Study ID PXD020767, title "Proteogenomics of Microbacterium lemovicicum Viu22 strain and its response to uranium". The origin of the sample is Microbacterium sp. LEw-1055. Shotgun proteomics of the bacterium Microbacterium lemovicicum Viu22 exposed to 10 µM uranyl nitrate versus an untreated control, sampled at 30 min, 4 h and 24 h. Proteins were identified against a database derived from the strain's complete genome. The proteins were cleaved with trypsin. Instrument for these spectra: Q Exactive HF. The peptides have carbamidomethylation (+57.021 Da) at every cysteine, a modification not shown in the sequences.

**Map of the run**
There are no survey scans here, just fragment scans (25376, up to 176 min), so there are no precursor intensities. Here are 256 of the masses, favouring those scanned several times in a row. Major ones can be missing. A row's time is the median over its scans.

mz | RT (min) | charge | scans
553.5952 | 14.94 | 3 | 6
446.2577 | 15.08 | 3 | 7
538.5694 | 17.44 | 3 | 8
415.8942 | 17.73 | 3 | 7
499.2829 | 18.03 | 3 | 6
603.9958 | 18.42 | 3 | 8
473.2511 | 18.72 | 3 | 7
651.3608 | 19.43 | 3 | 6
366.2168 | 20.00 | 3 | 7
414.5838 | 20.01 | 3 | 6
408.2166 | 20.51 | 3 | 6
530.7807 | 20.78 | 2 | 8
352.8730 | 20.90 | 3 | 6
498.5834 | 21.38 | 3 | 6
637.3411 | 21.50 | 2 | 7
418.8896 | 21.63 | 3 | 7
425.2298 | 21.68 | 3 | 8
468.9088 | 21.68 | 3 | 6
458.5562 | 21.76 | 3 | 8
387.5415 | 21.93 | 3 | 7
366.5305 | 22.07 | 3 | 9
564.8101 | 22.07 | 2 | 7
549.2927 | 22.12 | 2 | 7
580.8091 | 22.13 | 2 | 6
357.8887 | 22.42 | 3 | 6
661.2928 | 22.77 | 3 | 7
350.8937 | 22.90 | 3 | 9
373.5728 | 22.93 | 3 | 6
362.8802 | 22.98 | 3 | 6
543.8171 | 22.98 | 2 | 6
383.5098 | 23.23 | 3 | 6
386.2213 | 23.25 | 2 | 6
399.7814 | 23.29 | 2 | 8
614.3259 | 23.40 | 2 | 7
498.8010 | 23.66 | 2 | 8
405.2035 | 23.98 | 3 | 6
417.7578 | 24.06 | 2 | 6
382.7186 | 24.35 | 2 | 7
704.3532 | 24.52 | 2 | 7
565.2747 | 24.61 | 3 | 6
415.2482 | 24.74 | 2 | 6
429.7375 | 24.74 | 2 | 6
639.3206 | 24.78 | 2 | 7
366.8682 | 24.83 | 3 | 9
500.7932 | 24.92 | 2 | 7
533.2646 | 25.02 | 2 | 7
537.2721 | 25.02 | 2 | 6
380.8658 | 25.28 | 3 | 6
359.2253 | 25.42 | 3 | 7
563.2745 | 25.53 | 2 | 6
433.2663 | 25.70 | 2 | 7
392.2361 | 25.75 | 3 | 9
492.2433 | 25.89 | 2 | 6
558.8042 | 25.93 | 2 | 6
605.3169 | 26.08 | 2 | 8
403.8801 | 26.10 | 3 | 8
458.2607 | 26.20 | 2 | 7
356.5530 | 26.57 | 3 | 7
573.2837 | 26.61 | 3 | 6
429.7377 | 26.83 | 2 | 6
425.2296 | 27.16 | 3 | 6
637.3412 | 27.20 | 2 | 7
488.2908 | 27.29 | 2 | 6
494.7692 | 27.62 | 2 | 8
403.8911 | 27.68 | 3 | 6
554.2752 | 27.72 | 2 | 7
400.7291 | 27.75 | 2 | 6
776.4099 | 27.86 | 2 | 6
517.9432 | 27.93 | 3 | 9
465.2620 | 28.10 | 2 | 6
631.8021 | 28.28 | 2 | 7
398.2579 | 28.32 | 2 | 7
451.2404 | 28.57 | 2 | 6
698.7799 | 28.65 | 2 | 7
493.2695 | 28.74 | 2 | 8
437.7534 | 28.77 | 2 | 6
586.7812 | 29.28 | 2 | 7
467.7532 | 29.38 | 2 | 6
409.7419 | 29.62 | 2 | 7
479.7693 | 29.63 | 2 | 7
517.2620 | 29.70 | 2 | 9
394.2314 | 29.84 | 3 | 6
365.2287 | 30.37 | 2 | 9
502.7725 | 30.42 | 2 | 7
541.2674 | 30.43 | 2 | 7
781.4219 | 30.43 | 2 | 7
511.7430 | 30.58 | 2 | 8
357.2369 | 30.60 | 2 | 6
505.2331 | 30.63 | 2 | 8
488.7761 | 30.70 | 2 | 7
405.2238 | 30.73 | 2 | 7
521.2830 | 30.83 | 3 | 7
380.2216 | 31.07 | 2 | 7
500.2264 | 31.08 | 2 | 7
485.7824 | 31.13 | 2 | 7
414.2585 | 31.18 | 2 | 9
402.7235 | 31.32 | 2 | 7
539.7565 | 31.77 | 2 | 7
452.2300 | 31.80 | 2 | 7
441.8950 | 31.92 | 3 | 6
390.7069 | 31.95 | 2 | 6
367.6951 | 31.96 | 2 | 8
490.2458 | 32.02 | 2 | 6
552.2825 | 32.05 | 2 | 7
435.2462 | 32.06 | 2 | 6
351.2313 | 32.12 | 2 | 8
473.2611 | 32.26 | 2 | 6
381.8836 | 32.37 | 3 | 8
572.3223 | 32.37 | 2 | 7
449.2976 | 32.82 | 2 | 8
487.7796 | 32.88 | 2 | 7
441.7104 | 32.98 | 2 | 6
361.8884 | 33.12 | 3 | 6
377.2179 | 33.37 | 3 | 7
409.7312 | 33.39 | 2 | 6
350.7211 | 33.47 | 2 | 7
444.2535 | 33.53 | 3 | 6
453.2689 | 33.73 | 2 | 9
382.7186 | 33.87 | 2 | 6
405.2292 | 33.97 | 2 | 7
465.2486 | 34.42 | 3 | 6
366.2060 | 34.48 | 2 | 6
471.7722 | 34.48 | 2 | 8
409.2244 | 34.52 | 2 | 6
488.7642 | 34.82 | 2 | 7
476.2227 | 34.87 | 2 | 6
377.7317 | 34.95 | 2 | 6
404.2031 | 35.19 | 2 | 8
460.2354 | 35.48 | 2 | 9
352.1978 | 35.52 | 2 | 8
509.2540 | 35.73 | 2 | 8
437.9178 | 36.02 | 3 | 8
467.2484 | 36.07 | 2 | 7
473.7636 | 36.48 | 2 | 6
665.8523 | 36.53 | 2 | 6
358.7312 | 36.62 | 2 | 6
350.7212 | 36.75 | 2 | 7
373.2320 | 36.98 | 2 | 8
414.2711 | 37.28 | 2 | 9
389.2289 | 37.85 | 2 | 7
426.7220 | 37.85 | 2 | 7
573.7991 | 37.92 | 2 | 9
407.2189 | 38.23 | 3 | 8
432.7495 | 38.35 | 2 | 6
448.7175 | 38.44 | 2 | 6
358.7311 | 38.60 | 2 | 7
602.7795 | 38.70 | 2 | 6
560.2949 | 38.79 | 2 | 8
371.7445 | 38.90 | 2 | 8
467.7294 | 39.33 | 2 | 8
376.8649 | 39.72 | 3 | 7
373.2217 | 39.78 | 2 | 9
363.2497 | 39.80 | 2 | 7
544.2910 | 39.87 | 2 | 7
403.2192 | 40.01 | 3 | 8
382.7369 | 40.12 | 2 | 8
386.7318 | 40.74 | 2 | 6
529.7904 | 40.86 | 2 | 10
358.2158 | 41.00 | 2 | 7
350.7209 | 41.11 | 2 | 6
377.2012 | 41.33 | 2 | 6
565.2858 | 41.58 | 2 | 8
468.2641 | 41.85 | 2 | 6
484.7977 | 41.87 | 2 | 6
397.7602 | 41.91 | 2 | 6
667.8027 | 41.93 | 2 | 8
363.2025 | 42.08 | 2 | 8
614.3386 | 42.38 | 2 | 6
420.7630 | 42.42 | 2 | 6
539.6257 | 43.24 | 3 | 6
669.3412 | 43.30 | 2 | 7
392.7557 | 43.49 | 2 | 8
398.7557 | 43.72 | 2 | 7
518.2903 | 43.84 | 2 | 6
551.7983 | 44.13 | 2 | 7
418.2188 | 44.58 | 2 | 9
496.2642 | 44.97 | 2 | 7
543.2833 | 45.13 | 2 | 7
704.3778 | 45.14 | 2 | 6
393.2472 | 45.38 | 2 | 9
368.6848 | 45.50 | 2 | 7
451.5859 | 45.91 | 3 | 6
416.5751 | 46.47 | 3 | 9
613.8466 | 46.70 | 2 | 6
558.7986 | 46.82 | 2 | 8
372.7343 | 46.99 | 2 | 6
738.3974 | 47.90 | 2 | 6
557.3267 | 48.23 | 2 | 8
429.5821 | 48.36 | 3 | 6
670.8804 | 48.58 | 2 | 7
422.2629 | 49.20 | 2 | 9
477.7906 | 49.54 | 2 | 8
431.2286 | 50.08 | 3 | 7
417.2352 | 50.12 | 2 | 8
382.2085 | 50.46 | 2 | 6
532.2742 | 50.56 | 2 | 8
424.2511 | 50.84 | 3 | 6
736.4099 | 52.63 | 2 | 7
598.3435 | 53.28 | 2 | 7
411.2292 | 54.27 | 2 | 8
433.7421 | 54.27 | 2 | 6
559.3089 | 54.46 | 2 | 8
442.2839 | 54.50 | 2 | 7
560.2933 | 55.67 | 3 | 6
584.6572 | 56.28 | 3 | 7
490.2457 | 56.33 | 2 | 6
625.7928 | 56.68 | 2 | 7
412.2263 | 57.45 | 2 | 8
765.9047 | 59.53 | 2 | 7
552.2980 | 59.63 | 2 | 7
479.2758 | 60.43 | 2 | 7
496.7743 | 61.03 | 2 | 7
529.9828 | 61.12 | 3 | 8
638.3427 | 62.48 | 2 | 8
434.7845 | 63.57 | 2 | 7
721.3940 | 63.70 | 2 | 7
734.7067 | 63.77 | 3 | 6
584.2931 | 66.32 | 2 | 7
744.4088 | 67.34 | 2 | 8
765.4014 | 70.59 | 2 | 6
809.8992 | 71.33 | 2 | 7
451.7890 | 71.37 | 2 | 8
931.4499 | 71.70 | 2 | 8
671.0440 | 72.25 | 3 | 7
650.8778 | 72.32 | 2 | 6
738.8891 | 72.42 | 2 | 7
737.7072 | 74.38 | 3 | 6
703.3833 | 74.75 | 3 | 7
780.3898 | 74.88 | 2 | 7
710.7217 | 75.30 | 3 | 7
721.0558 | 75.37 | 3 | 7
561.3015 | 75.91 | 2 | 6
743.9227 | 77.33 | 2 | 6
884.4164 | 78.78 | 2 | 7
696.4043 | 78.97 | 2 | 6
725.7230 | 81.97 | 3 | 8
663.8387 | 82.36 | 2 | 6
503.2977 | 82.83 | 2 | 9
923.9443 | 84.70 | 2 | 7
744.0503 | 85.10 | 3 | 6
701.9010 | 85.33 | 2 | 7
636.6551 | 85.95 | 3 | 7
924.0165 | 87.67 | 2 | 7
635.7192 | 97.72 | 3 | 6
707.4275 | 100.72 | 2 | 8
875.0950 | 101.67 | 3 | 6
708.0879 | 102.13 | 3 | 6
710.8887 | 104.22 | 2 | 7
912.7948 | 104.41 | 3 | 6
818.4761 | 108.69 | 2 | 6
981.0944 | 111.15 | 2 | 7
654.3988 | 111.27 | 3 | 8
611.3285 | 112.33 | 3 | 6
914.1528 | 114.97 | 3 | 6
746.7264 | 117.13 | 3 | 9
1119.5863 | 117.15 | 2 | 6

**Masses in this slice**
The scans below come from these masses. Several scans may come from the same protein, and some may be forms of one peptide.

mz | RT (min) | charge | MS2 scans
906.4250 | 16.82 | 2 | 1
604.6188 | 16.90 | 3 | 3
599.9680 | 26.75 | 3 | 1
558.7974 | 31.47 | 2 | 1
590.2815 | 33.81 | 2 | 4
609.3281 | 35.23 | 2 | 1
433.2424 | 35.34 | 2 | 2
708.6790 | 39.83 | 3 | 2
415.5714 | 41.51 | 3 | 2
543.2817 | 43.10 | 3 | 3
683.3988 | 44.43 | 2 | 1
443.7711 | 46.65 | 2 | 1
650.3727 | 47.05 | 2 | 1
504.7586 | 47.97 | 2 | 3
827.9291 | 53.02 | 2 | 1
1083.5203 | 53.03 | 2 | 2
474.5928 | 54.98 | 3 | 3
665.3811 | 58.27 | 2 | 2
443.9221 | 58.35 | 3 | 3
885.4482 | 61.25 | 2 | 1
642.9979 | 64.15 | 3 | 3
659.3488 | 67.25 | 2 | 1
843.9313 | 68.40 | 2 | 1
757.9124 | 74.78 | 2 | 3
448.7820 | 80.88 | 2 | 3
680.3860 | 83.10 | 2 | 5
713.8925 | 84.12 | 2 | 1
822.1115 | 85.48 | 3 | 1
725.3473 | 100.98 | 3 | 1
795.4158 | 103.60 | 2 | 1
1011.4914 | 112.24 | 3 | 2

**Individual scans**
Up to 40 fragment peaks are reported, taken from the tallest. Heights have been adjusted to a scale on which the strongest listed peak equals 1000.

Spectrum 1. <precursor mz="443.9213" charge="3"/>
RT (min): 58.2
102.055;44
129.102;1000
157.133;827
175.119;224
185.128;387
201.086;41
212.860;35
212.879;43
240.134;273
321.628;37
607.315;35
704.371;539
Assignments: 102.055 -> immonium E | 157.133 -> a2 | 175.119 -> y1 | 185.128 -> b2 | 201.086 -> int. AE | 607.315 -> y5 | 704.371 -> y6
Proposed sequence: ALLAEKPFGIDR
Confidence: very likely

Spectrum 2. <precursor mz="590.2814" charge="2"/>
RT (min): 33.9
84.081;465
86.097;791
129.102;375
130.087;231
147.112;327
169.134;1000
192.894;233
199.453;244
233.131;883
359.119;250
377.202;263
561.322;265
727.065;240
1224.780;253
Assignments: 84.081 -> immonium K-NH3 | 86.097 -> immonium L/I | 129.102 -> y1-H2O | 130.087 -> y1-NH3 | 147.112 -> y1 | 233.131 -> a2 | 359.119 -> int. DDQ | 377.202 -> y3 | 561.322 -> y5
Proposed sequence: M(ox)LDDQALTEK
Confidence: very likely

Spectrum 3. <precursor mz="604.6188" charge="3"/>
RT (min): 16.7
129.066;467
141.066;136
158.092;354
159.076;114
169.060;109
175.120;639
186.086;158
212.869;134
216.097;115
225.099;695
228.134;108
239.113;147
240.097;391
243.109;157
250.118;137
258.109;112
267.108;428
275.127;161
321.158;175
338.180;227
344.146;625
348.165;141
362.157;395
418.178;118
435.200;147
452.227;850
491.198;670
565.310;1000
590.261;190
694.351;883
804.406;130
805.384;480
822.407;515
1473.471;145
Assignments: 141.066 -> int. GT-H2O | 158.092 -> y1-NH3 | 159.076 -> int. GT | 175.120 -> y1 | 186.086 -> int. GQ | 216.097 -> int. GTG | 225.099 -> b2 | 228.134 -> int. IN | 239.113 -> int. HE-CO | 240.097 -> int. QE-H2O | 243.109 -> int. GGQ | 258.109 -> int. QE | 267.108 -> int. HE | 275.127 -> int. HH | 321.158 -> y2-NH3 | 338.180 -> y2 | 344.146 -> b3-H2O | 362.157 -> b3 | 435.200 -> y3-NH3 | 452.227 -> y3 | 491.198 -> b4 | 565.310 -> y4 | 590.261 -> b5 | 694.351 -> y5 | 804.406 -> y6-H2O | 805.384 -> y6-NH3 | 822.407 -> y6
Proposed sequence: SHHEVGTGGQQEINYR
Confidence: near certain

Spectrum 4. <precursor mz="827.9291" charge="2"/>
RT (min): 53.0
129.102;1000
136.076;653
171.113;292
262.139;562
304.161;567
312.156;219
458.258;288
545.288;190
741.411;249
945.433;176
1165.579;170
Assignments: 129.102 -> y1-H2O | 136.076 -> immonium Y | 171.113 -> a2 | 262.139 -> y2 | 312.156 -> int. PVD | 458.258 -> y4 | 545.288 -> y5 | 741.411 -> y7 | 1165.579 -> y11
Proposed sequence: TPYKGGYFPVSPVDK
Confidence: very likely

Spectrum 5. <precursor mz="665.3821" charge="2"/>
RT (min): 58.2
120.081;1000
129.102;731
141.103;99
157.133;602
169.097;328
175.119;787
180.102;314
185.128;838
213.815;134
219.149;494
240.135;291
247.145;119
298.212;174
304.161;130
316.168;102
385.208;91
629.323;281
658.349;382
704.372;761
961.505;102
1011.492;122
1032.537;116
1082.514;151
Same neutral mass as scan 1, at another charge and at about the same time. The peaks in common include scan 1's b2, y1 and y6.
Assignments: 120.081 -> immonium F | 157.133 -> a2 | 175.119 -> y1 | 185.128 -> b2 | 298.212 -> b3 | 704.372 -> y6 | 961.505 -> y8 | 1032.537 -> y9
Proposed sequence: ALLAEKPFGIDR
Confidence: very likely

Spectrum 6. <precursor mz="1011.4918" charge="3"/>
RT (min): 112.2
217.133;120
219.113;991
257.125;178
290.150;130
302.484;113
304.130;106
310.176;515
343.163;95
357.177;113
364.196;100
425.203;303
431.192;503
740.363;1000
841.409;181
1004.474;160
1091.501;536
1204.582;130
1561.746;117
Assignments: 219.113 -> b2 | 257.125 -> int. AGQ | 290.150 -> b3 | 310.176 -> y2 | 343.163 -> int. VNE | 357.177 -> int. NEL | 425.203 -> y3 | 431.192 -> int. PFAD | 740.363 -> y6 | 841.409 -> y7 | 1004.474 -> y8 | 1091.501 -> y9 | 1204.582 -> y10
Proposed sequence: AFAGQYEIDSYKVNELISYTPFADYK
Confidence: very likely

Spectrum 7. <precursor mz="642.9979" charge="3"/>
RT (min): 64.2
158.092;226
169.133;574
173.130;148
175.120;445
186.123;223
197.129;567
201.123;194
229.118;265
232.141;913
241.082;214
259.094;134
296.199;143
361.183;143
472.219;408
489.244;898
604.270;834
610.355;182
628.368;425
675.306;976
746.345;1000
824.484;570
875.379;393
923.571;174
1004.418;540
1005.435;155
Assignments: 158.092 -> y1-NH3 | 169.133 -> int. PV-CO | 173.130 -> int. LS-CO | 175.120 -> y1 | 186.123 -> b2 | 197.129 -> int. PV | 201.123 -> int. LS | 229.118 -> int. VE | 232.141 -> y2 | 241.082 -> int. EE-H2O | 259.094 -> int. EE | 296.199 -> int. PVV | 361.183 -> y3 | 472.219 -> y4-NH3 | 489.244 -> y4 | 604.270 -> y5 | 610.355 -> b6-H2O | 628.368 -> b6 | 675.306 -> y6 | 746.345 -> y7 | 824.484 -> b8 | 875.379 -> y8 | 923.571 -> b9 | 1004.418 -> y9
Proposed sequence: GKLSLEPVVEEAADQEGR
Confidence: near certain

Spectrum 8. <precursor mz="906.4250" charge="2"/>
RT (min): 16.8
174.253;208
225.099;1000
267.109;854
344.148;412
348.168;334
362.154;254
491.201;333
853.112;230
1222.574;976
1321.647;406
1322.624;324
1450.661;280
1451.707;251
The same neutral mass as scan 3, at another charge and at about the same time. The peaks in common include that scan's b2, b3 and b4.
Assignments: 225.099 -> b2 | 267.109 -> int. HE | 344.148 -> b3-H2O | 362.154 -> b3 | 491.201 -> b4 | 1222.574 -> y11 | 1321.647 -> y12
Proposed sequence: SHHEVGTGGQQEINYR
Confidence: very likely

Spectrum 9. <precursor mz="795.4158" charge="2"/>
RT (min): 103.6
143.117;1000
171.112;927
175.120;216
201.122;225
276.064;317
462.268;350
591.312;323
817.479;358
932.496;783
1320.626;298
Assignments: 143.117 -> a2 | 171.112 -> b2 | 175.120 -> y1 | 201.122 -> int. SL | 276.064 -> int. CD | 462.268 -> y4 | 591.312 -> y5 | 817.479 -> y7 | 932.496 -> y8 | 1320.626 -> y11
Proposed sequence: AVVCDLDLLESLSR
Confidence: near certain

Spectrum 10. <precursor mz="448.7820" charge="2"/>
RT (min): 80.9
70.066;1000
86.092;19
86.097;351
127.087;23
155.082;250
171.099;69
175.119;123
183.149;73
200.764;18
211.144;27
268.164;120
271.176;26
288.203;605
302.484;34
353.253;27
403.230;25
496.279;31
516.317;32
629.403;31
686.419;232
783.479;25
Assignments: 70.066 -> immonium P | 86.097 -> immonium L/I | 127.087 -> int. PG-CO | 155.082 -> int. PG | 175.119 -> y1 | 183.149 -> a2 | 211.144 -> b2 | 268.164 -> b3 | 271.176 -> y2-NH3 | 288.203 -> y2 | 403.230 -> y3 | 496.279 -> int. PGLLD | 516.317 -> y4 | 629.403 -> y5 | 686.419 -> y6 | 783.479 -> y7
Proposed sequence: LPGLLDLR
Confidence: near certain

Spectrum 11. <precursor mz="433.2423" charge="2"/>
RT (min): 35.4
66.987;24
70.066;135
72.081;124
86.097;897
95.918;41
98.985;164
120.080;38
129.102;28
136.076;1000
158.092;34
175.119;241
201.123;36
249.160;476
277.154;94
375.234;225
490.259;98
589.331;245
Assignments: 72.081 -> immonium V | 86.097 -> immonium L/I | 136.076 -> immonium Y | 158.092 -> y1-NH3 | 175.119 -> y1 | 201.123 -> int. TV | 249.160 -> a2 | 277.154 -> b2 | 375.234 -> y3 | 490.259 -> y4 | 589.331 -> y5
Proposed sequence: LYVDTVR
Confidence: near certain

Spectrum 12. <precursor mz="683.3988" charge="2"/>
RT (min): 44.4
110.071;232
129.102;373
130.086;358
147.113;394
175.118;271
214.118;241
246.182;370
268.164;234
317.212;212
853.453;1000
Assignments: 129.102 -> y1-H2O | 130.086 -> y1-NH3 | 147.113 -> y1 | 246.182 -> y2 | 268.164 -> int. PLG | 317.212 -> y3 | 853.453 -> b9
Proposed sequence: DGSRVPLGAPVAVK
Confidence: very likely

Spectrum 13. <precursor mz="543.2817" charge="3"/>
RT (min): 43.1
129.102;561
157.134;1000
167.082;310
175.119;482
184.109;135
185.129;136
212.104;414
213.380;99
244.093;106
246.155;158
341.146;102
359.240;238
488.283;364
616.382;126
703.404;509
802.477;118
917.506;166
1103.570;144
Assignments: 157.134 -> a2 | 175.119 -> y1 | 184.109 -> int. PN-CO | 185.129 -> b2 | 212.104 -> int. PN | 244.093 -> int. NE | 246.155 -> y2 | 341.146 -> int. PNE | 359.240 -> y3 | 488.283 -> y4 | 616.382 -> y5 | 703.404 -> y6 | 802.477 -> y7 | 917.506 -> y8 | 1103.570 -> y10
Proposed sequence: ALPNEDADVSKEIAR
Confidence: near certain

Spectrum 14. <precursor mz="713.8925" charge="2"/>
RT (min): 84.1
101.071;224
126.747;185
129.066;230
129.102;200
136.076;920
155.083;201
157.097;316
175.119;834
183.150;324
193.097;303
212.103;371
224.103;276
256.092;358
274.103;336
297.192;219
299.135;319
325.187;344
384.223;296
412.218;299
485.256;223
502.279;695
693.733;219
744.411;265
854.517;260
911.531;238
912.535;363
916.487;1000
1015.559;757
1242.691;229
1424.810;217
Assignments: 155.083 -> int. PG | 157.097 -> a2 | 175.119 -> y1 | 212.103 -> int. PGG | 224.103 -> b3-H2O | 299.135 -> b4 | 325.187 -> int. PGGL | 384.223 -> a5 | 412.218 -> b5 | 485.256 -> y4-NH3 | 502.279 -> y4 | 744.411 -> y6 | 916.487 -> y8 | 1015.559 -> y9 | 1242.691 -> y12
Proposed sequence: SPGGLVTALEPVMR
Confidence: near certain

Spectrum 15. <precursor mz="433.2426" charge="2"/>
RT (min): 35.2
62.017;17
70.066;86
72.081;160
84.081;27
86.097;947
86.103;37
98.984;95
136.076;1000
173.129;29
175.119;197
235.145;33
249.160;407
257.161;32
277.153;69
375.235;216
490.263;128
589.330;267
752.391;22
Same precursor as scan 11 and at about the same time. Recurring here: scan 11's b2, y1, y3, y4 and y5.
Assignments: 72.081 -> immonium V | 86.097 -> immonium L/I | 136.076 -> immonium Y | 175.119 -> y1 | 249.160 -> a2 | 257.161 -> y2-NH3 | 277.153 -> b2 | 375.235 -> y3 | 490.263 -> y4 | 589.330 -> y5 | 752.391 -> y6
Proposed sequence: LYVDTVR
Confidence: near certain

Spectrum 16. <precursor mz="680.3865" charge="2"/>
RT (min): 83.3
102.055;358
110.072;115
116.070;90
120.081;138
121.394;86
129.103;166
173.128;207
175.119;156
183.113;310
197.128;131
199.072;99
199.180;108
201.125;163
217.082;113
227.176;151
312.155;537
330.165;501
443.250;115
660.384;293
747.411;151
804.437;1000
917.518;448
Assignments: 102.055 -> immonium E | 120.081 -> immonium F | 173.128 -> a2 | 175.119 -> y1 | 183.113 -> b2-H2O | 197.128 -> int. PV | 199.072 -> int. SE-H2O | 199.180 -> int. LL-CO | 201.125 -> b2 | 217.082 -> int. SE | 227.176 -> int. LL | 312.155 -> b3-H2O | 330.165 -> b3 | 443.250 -> b4 | 660.384 -> y6 | 747.411 -> y7 | 804.437 -> y8 | 917.518 -> y9
Proposed sequence: LSELLGSPVAFAR
Confidence: near certain

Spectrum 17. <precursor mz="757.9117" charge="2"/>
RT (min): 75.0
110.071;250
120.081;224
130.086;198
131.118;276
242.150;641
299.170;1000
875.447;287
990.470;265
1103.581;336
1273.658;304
Assignments: 242.150 -> b2 | 299.170 -> b3 | 875.447 -> y8 | 990.470 -> y9 | 1103.581 -> y10 | 1273.658 -> y12
Proposed sequence: IQGIIDSLNSEVAR
Confidence: very likely

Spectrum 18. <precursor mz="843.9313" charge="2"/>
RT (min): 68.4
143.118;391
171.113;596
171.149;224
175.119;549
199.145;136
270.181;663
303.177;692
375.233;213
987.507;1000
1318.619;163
Assignments: 143.118 -> a2 | 171.113 -> b2 | 171.149 -> int. VV-CO | 175.119 -> y1 | 199.145 -> int. VV | 270.181 -> b3 | 375.233 -> y3 | 987.507 -> y9 | 1318.619 -> y12
Proposed sequence: AVVVESDPETLGDSLR
Confidence: very likely

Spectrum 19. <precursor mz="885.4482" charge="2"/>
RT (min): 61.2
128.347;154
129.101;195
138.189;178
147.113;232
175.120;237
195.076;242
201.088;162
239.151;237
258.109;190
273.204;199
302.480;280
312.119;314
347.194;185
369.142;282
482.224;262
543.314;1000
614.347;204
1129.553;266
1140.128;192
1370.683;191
Assignments: 129.101 -> y1-H2O | 147.113 -> y1 | 201.088 -> int. EA | 258.109 -> b2 | 312.119 -> b3-NH3 | 347.194 -> y3 | 369.142 -> b4-NH3 | 482.224 -> b5-NH3 | 543.314 -> y5 | 614.347 -> y6 | 1129.553 -> y11
Proposed sequence: QEAGLAASVEAEAPVAEK
Confidence: very likely

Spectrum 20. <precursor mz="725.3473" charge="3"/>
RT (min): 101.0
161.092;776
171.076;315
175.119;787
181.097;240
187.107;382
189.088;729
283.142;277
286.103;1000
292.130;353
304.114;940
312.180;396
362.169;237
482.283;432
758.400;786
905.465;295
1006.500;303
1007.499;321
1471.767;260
Assignments: 161.092 -> a2 | 171.076 -> b2-H2O | 175.119 -> y1 | 189.088 -> b2 | 286.103 -> b3-H2O | 292.130 -> int. YQ | 304.114 -> b3 | 312.180 -> y2 | 362.169 -> int. DVF | 482.283 -> y4 | 758.400 -> y6 | 905.465 -> y7 | 1006.500 -> y8 | 1007.499 -> y8 13C
Proposed sequence: TSDVFYQAQQTFFEAVHR
Confidence: very likely

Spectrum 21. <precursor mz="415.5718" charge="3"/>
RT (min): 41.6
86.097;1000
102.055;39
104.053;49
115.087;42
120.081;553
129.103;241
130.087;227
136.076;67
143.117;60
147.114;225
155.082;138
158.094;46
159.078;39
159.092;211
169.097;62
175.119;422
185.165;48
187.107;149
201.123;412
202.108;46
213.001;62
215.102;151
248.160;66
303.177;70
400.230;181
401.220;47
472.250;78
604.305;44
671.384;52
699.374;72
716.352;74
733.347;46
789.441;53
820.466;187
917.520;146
Assignments: 86.097 -> immonium L/I | 129.103 -> y1-H2O | 130.087 -> y1-NH3 | 136.076 -> immonium Y | 147.114 -> y1 | 155.082 -> int. PG | 187.107 -> a2 | 201.123 -> int. VT | 215.102 -> b2 | 248.160 -> y2 | 401.220 -> b7++ | 820.466 -> y7 | 917.520 -> y8
Proposed sequence: VDLPGYRPVTK
Confidence: near certain

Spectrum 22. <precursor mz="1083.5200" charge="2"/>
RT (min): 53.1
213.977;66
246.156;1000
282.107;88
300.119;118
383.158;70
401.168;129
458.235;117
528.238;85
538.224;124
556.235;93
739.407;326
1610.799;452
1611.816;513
Assignments: 246.156 -> y2 | 300.119 -> b3-H2O | 401.168 -> b4-H2O | 458.235 -> y4 | 528.238 -> a5 | 538.224 -> b5-H2O | 556.235 -> b5 | 739.407 -> y7 | 1610.799 -> y15
Proposed sequence: (ac)-STSTHPTENVTTEPALPDAR
Confidence: toss-up

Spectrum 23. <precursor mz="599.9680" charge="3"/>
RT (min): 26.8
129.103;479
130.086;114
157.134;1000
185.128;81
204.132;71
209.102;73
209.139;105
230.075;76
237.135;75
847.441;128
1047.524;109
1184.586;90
Assignments: 129.103 -> y1-H2O | 130.086 -> y1-NH3 | 157.134 -> a2 | 185.128 -> b2 | 204.132 -> y2 | 209.102 -> int. HA | 209.139 -> int. VH-CO | 230.075 -> int. DN | 237.135 -> int. VH | 847.441 -> y7 | 1047.524 -> y9 | 1184.586 -> y10
Proposed sequence: AIDNTVHAEPRENFGK
Confidence: very likely

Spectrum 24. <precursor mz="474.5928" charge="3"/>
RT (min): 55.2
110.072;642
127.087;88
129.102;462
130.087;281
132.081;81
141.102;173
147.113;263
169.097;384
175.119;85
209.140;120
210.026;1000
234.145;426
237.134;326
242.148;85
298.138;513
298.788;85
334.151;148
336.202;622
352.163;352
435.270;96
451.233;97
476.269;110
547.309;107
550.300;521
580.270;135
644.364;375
Assignments: 110.072 -> immonium H | 129.102 -> y1-H2O | 130.087 -> y1-NH3 | 141.102 -> int. PA-CO | 147.113 -> y1 | 169.097 -> int. PA | 209.140 -> int. VH-CO | 234.145 -> y2 | 237.134 -> int. VH | 298.138 -> int. PAE | 336.202 -> b3 | 352.163 -> int. HVD | 435.270 -> b4 | 451.233 -> int. VHVD | 476.269 -> y4 | 547.309 -> y5 | 550.300 -> b5 | 644.364 -> y6
Proposed sequence: VVHVDIDPAEISK
Confidence: near certain

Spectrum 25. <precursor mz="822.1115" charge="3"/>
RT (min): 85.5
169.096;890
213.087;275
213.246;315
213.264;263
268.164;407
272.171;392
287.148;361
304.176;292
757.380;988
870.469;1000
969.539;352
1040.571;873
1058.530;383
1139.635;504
Assignments: 169.096 -> int. PA | 213.087 -> int. PD | 268.164 -> int. PAV | 272.171 -> y2 | 287.148 -> b2-NH3 | 304.176 -> b2 | 757.380 -> y6 | 870.469 -> y7 | 969.539 -> y8 | 1040.571 -> y9 | 1058.530 -> b9 | 1139.635 -> y10
Proposed sequence: FRPTTKPDDPAVVAVIEENLPR
Confidence: very likely

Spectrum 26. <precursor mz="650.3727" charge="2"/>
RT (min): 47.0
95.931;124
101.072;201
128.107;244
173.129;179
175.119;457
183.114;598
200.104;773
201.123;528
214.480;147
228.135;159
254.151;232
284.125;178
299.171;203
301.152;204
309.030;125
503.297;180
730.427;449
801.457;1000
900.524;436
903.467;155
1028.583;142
Assignments: 101.072 -> immonium Q | 173.129 -> a2 | 175.119 -> y1 | 183.114 -> b2-H2O | 200.104 -> int. AQ | 201.123 -> b2 | 228.135 -> int. QV | 254.151 -> b3-H2O | 299.171 -> int. AQV | 301.152 -> int. TAQ | 503.297 -> y5 | 730.427 -> y7 | 801.457 -> y8 | 900.524 -> y9 | 1028.583 -> y10
Proposed sequence: VTAQVAQVGASLR
Confidence: near certain

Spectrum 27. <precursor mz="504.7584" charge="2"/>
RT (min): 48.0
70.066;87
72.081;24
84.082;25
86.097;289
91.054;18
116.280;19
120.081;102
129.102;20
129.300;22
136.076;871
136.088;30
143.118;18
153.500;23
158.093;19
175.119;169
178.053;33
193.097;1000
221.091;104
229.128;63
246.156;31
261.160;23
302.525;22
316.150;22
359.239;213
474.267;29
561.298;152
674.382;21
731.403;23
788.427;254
Assignments: 86.097 -> immonium L/I | 136.076 -> immonium Y | 158.093 -> y1-NH3 | 175.119 -> y1 | 193.097 -> a2 | 221.091 -> b2 | 229.128 -> y2-NH3 | 246.156 -> y2 | 316.150 -> int. LSD | 359.239 -> y3 | 474.267 -> y4 | 561.298 -> y5 | 674.382 -> y6 | 731.403 -> y7 | 788.427 -> y8
Proposed sequence: GYGGLSDIAR
Confidence: near certain

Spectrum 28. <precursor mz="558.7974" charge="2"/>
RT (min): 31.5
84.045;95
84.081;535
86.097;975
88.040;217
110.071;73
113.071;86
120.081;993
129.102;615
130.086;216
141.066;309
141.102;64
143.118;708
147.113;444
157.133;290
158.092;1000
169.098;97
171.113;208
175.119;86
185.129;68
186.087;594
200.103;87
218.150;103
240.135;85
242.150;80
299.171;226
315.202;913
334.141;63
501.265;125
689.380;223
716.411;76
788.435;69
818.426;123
Assignments: 84.045 -> immonium E-H2O | 84.081 -> immonium K-NH3 | 86.097 -> immonium L/I | 129.102 -> y1-H2O | 130.086 -> y1-NH3 | 141.102 -> int. PA-CO | 147.113 -> y1 | 157.133 -> int. AL-CO | 158.092 -> a2 | 169.098 -> int. PA | 185.129 -> int. AL | 186.087 -> b2 | 218.150 -> y2 | 299.171 -> b3 | 315.202 -> y3 | 689.380 -> y7 | 818.426 -> y8
Proposed sequence: NALESSSLPAK
Confidence: near certain

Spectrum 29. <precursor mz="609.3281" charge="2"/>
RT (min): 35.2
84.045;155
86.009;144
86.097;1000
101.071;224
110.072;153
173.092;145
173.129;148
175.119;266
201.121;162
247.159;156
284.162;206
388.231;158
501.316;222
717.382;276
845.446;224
Assignments: 84.045 -> immonium E-H2O | 86.097 -> immonium L/I | 101.071 -> immonium Q | 173.092 -> int. TA | 173.129 -> a2 | 175.119 -> y1 | 201.121 -> b2 | 284.162 -> b3-H2O | 388.231 -> y4 | 501.316 -> y5 | 717.382 -> y7 | 845.446 -> y8
Proposed sequence: LSTAQSELAAAR
Confidence: near certain

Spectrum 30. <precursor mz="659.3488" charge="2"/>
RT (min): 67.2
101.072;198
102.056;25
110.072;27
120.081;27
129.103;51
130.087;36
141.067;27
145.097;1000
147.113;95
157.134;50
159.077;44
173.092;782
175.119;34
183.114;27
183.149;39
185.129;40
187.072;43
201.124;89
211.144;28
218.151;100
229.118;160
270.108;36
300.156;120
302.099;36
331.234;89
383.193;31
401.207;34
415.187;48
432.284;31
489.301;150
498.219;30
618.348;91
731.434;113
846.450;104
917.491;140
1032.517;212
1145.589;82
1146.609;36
Assignments: 102.056 -> immonium E | 129.103 -> y1-H2O | 130.087 -> y1-NH3 | 141.067 -> int. GT-H2O | 145.097 -> a2 | 147.113 -> y1 | 157.134 -> int. AL-CO | 159.077 -> int. GT | 173.092 -> b2 | 185.129 -> int. AL | 187.072 -> int. DA | 201.124 -> y2-NH3 | 218.151 -> y2 | 229.118 -> int. LD | 300.156 -> int. ALD | 302.099 -> int. DAD | 331.234 -> y3 | 383.193 -> b4-H2O | 401.207 -> b4 | 432.284 -> y4 | 489.301 -> y5 | 618.348 -> y6 | 731.434 -> y7 | 846.450 -> y8 | 917.491 -> y9 | 1032.517 -> y10 | 1145.589 -> y11
Proposed sequence: TALDADLEGTLAK
Confidence: near certain

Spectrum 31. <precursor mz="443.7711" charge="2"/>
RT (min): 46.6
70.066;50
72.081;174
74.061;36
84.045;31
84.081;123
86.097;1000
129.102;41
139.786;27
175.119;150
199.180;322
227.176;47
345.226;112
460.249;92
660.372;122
Assignments: 72.081 -> immonium V | 74.061 -> immonium T | 86.097 -> immonium L/I | 175.119 -> y1 | 199.180 -> a2 | 227.176 -> b2 | 345.226 -> y3 | 460.249 -> y4 | 660.372 -> y6
Proposed sequence: LLTVDAVR
Confidence: near certain

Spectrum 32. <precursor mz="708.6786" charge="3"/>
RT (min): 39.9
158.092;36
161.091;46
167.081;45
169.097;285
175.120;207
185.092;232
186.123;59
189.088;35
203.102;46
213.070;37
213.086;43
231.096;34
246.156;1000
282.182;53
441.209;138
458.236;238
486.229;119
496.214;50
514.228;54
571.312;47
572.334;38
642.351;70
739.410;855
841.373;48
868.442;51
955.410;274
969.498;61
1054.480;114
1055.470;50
Assignments: 158.092 -> y1-NH3 | 161.091 -> a2 | 169.097 -> int. PA | 175.120 -> y1 | 185.092 -> int. PD-CO | 189.088 -> b2 | 203.102 -> int. TT | 213.086 -> int. PD | 231.096 -> int. TE | 246.156 -> y2 | 282.182 -> int. PAL | 441.209 -> y4-NH3 | 458.236 -> y4 | 486.229 -> a5 | 496.214 -> b5-H2O | 514.228 -> b5 | 571.312 -> y5 | 642.351 -> y6 | 739.410 -> y7 | 841.373 -> b8 | 868.442 -> y8 | 955.410 -> b9 | 969.498 -> y9 | 1054.480 -> b10
Proposed sequence: STSTHPTENVTTEPALPDAR
Confidence: near certain

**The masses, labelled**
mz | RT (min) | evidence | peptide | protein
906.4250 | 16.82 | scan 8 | SHHEVGTGGQQEINYR | glnA
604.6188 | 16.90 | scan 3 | SHHEVGTGGQQEINYR | glnA
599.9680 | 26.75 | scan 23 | AIDNTVHAEPRENFGK | -
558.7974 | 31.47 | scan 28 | NALESSSLPAK | DNA topoisomerase (ATP-hydrolyzing) (A0A2T7W4A9)
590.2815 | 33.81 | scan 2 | M(ox)LDDQALTEK | -
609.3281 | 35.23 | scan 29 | LSTAQSELAAAR | -
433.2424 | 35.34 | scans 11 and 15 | LYVDTVR | Oxidoreductase (A0A147ET72)
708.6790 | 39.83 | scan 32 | STSTHPTENVTTEPALPDAR | -
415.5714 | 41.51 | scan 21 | VDLPGYRPVTK | a variant or close relative of Acetolactate synthase (A0A147F774)
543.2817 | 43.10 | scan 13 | ALPNEDADVSKEIAR | -
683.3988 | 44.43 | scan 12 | DGSRVPLGAPVAVK | -
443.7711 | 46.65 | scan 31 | LLTVDAVR | -
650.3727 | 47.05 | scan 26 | VTAQVAQVGASLR | -
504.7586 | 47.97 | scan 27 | GYGGLSDIAR | glnA
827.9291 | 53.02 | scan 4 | TPYKGGYFPVSPVDK | glnA
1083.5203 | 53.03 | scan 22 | (ac)-STSTHPTENVTTEPALPDAR (uncertain) | -
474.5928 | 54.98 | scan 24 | VVHVDIDPAEISK | Acetolactate synthase (A0A147F774)
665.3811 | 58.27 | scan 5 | ALLAEKPFGIDR | Oxidoreductase (A0A147ET72)
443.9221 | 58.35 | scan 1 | ALLAEKPFGIDR | Oxidoreductase (A0A147ET72)
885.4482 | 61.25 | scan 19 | QEAGLAASVEAEAPVAEK | -
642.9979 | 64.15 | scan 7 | GKLSLEPVVEEAADQEGR | -
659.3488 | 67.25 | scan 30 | TALDADLEGTLAK | -
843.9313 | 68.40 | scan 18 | AVVVESDPETLGDSLR | -
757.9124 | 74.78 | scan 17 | IQGIIDSLNSEVAR | -
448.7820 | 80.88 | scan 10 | LPGLLDLR | -
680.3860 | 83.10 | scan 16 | LSELLGSPVAFAR | -
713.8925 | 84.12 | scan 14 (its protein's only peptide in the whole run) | SPGGLVTALEPVMR | Uncharacterized protein (A0A4Y3QM80) (rests on one peptide)
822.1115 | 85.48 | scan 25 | FRPTTKPDDPAVVAVIEENLPR | -
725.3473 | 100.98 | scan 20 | TSDVFYQAQQTFFEAVHR | -
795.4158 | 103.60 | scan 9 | AVVCDLDLLESLSR | -
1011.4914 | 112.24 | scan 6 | AFAGQYEIDSYKVNELISYTPFADYK | -

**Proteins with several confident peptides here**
- Scans 1, 5, 11 and 15: 2 peptides of Oxidoreductase (NS220_16510, A0A147ET72, Microbacterium testaceum). These scans cover residues 90-96 and 100-111 of its 384 residues.
- Scans 3, 4, 8 and 27: 3 peptides of Glutamine synthetase (glnA, A0A2T7W6B0, Microbacterium testaceum). These scans cover residues 176-190, 212-227 and 290-299 of its 474 residues.
- Scans 21 and 24: 2 peptides of Acetolactate synthase (RSA3_10065, A0A147F774, Microbacterium testaceum) or of its close relatives.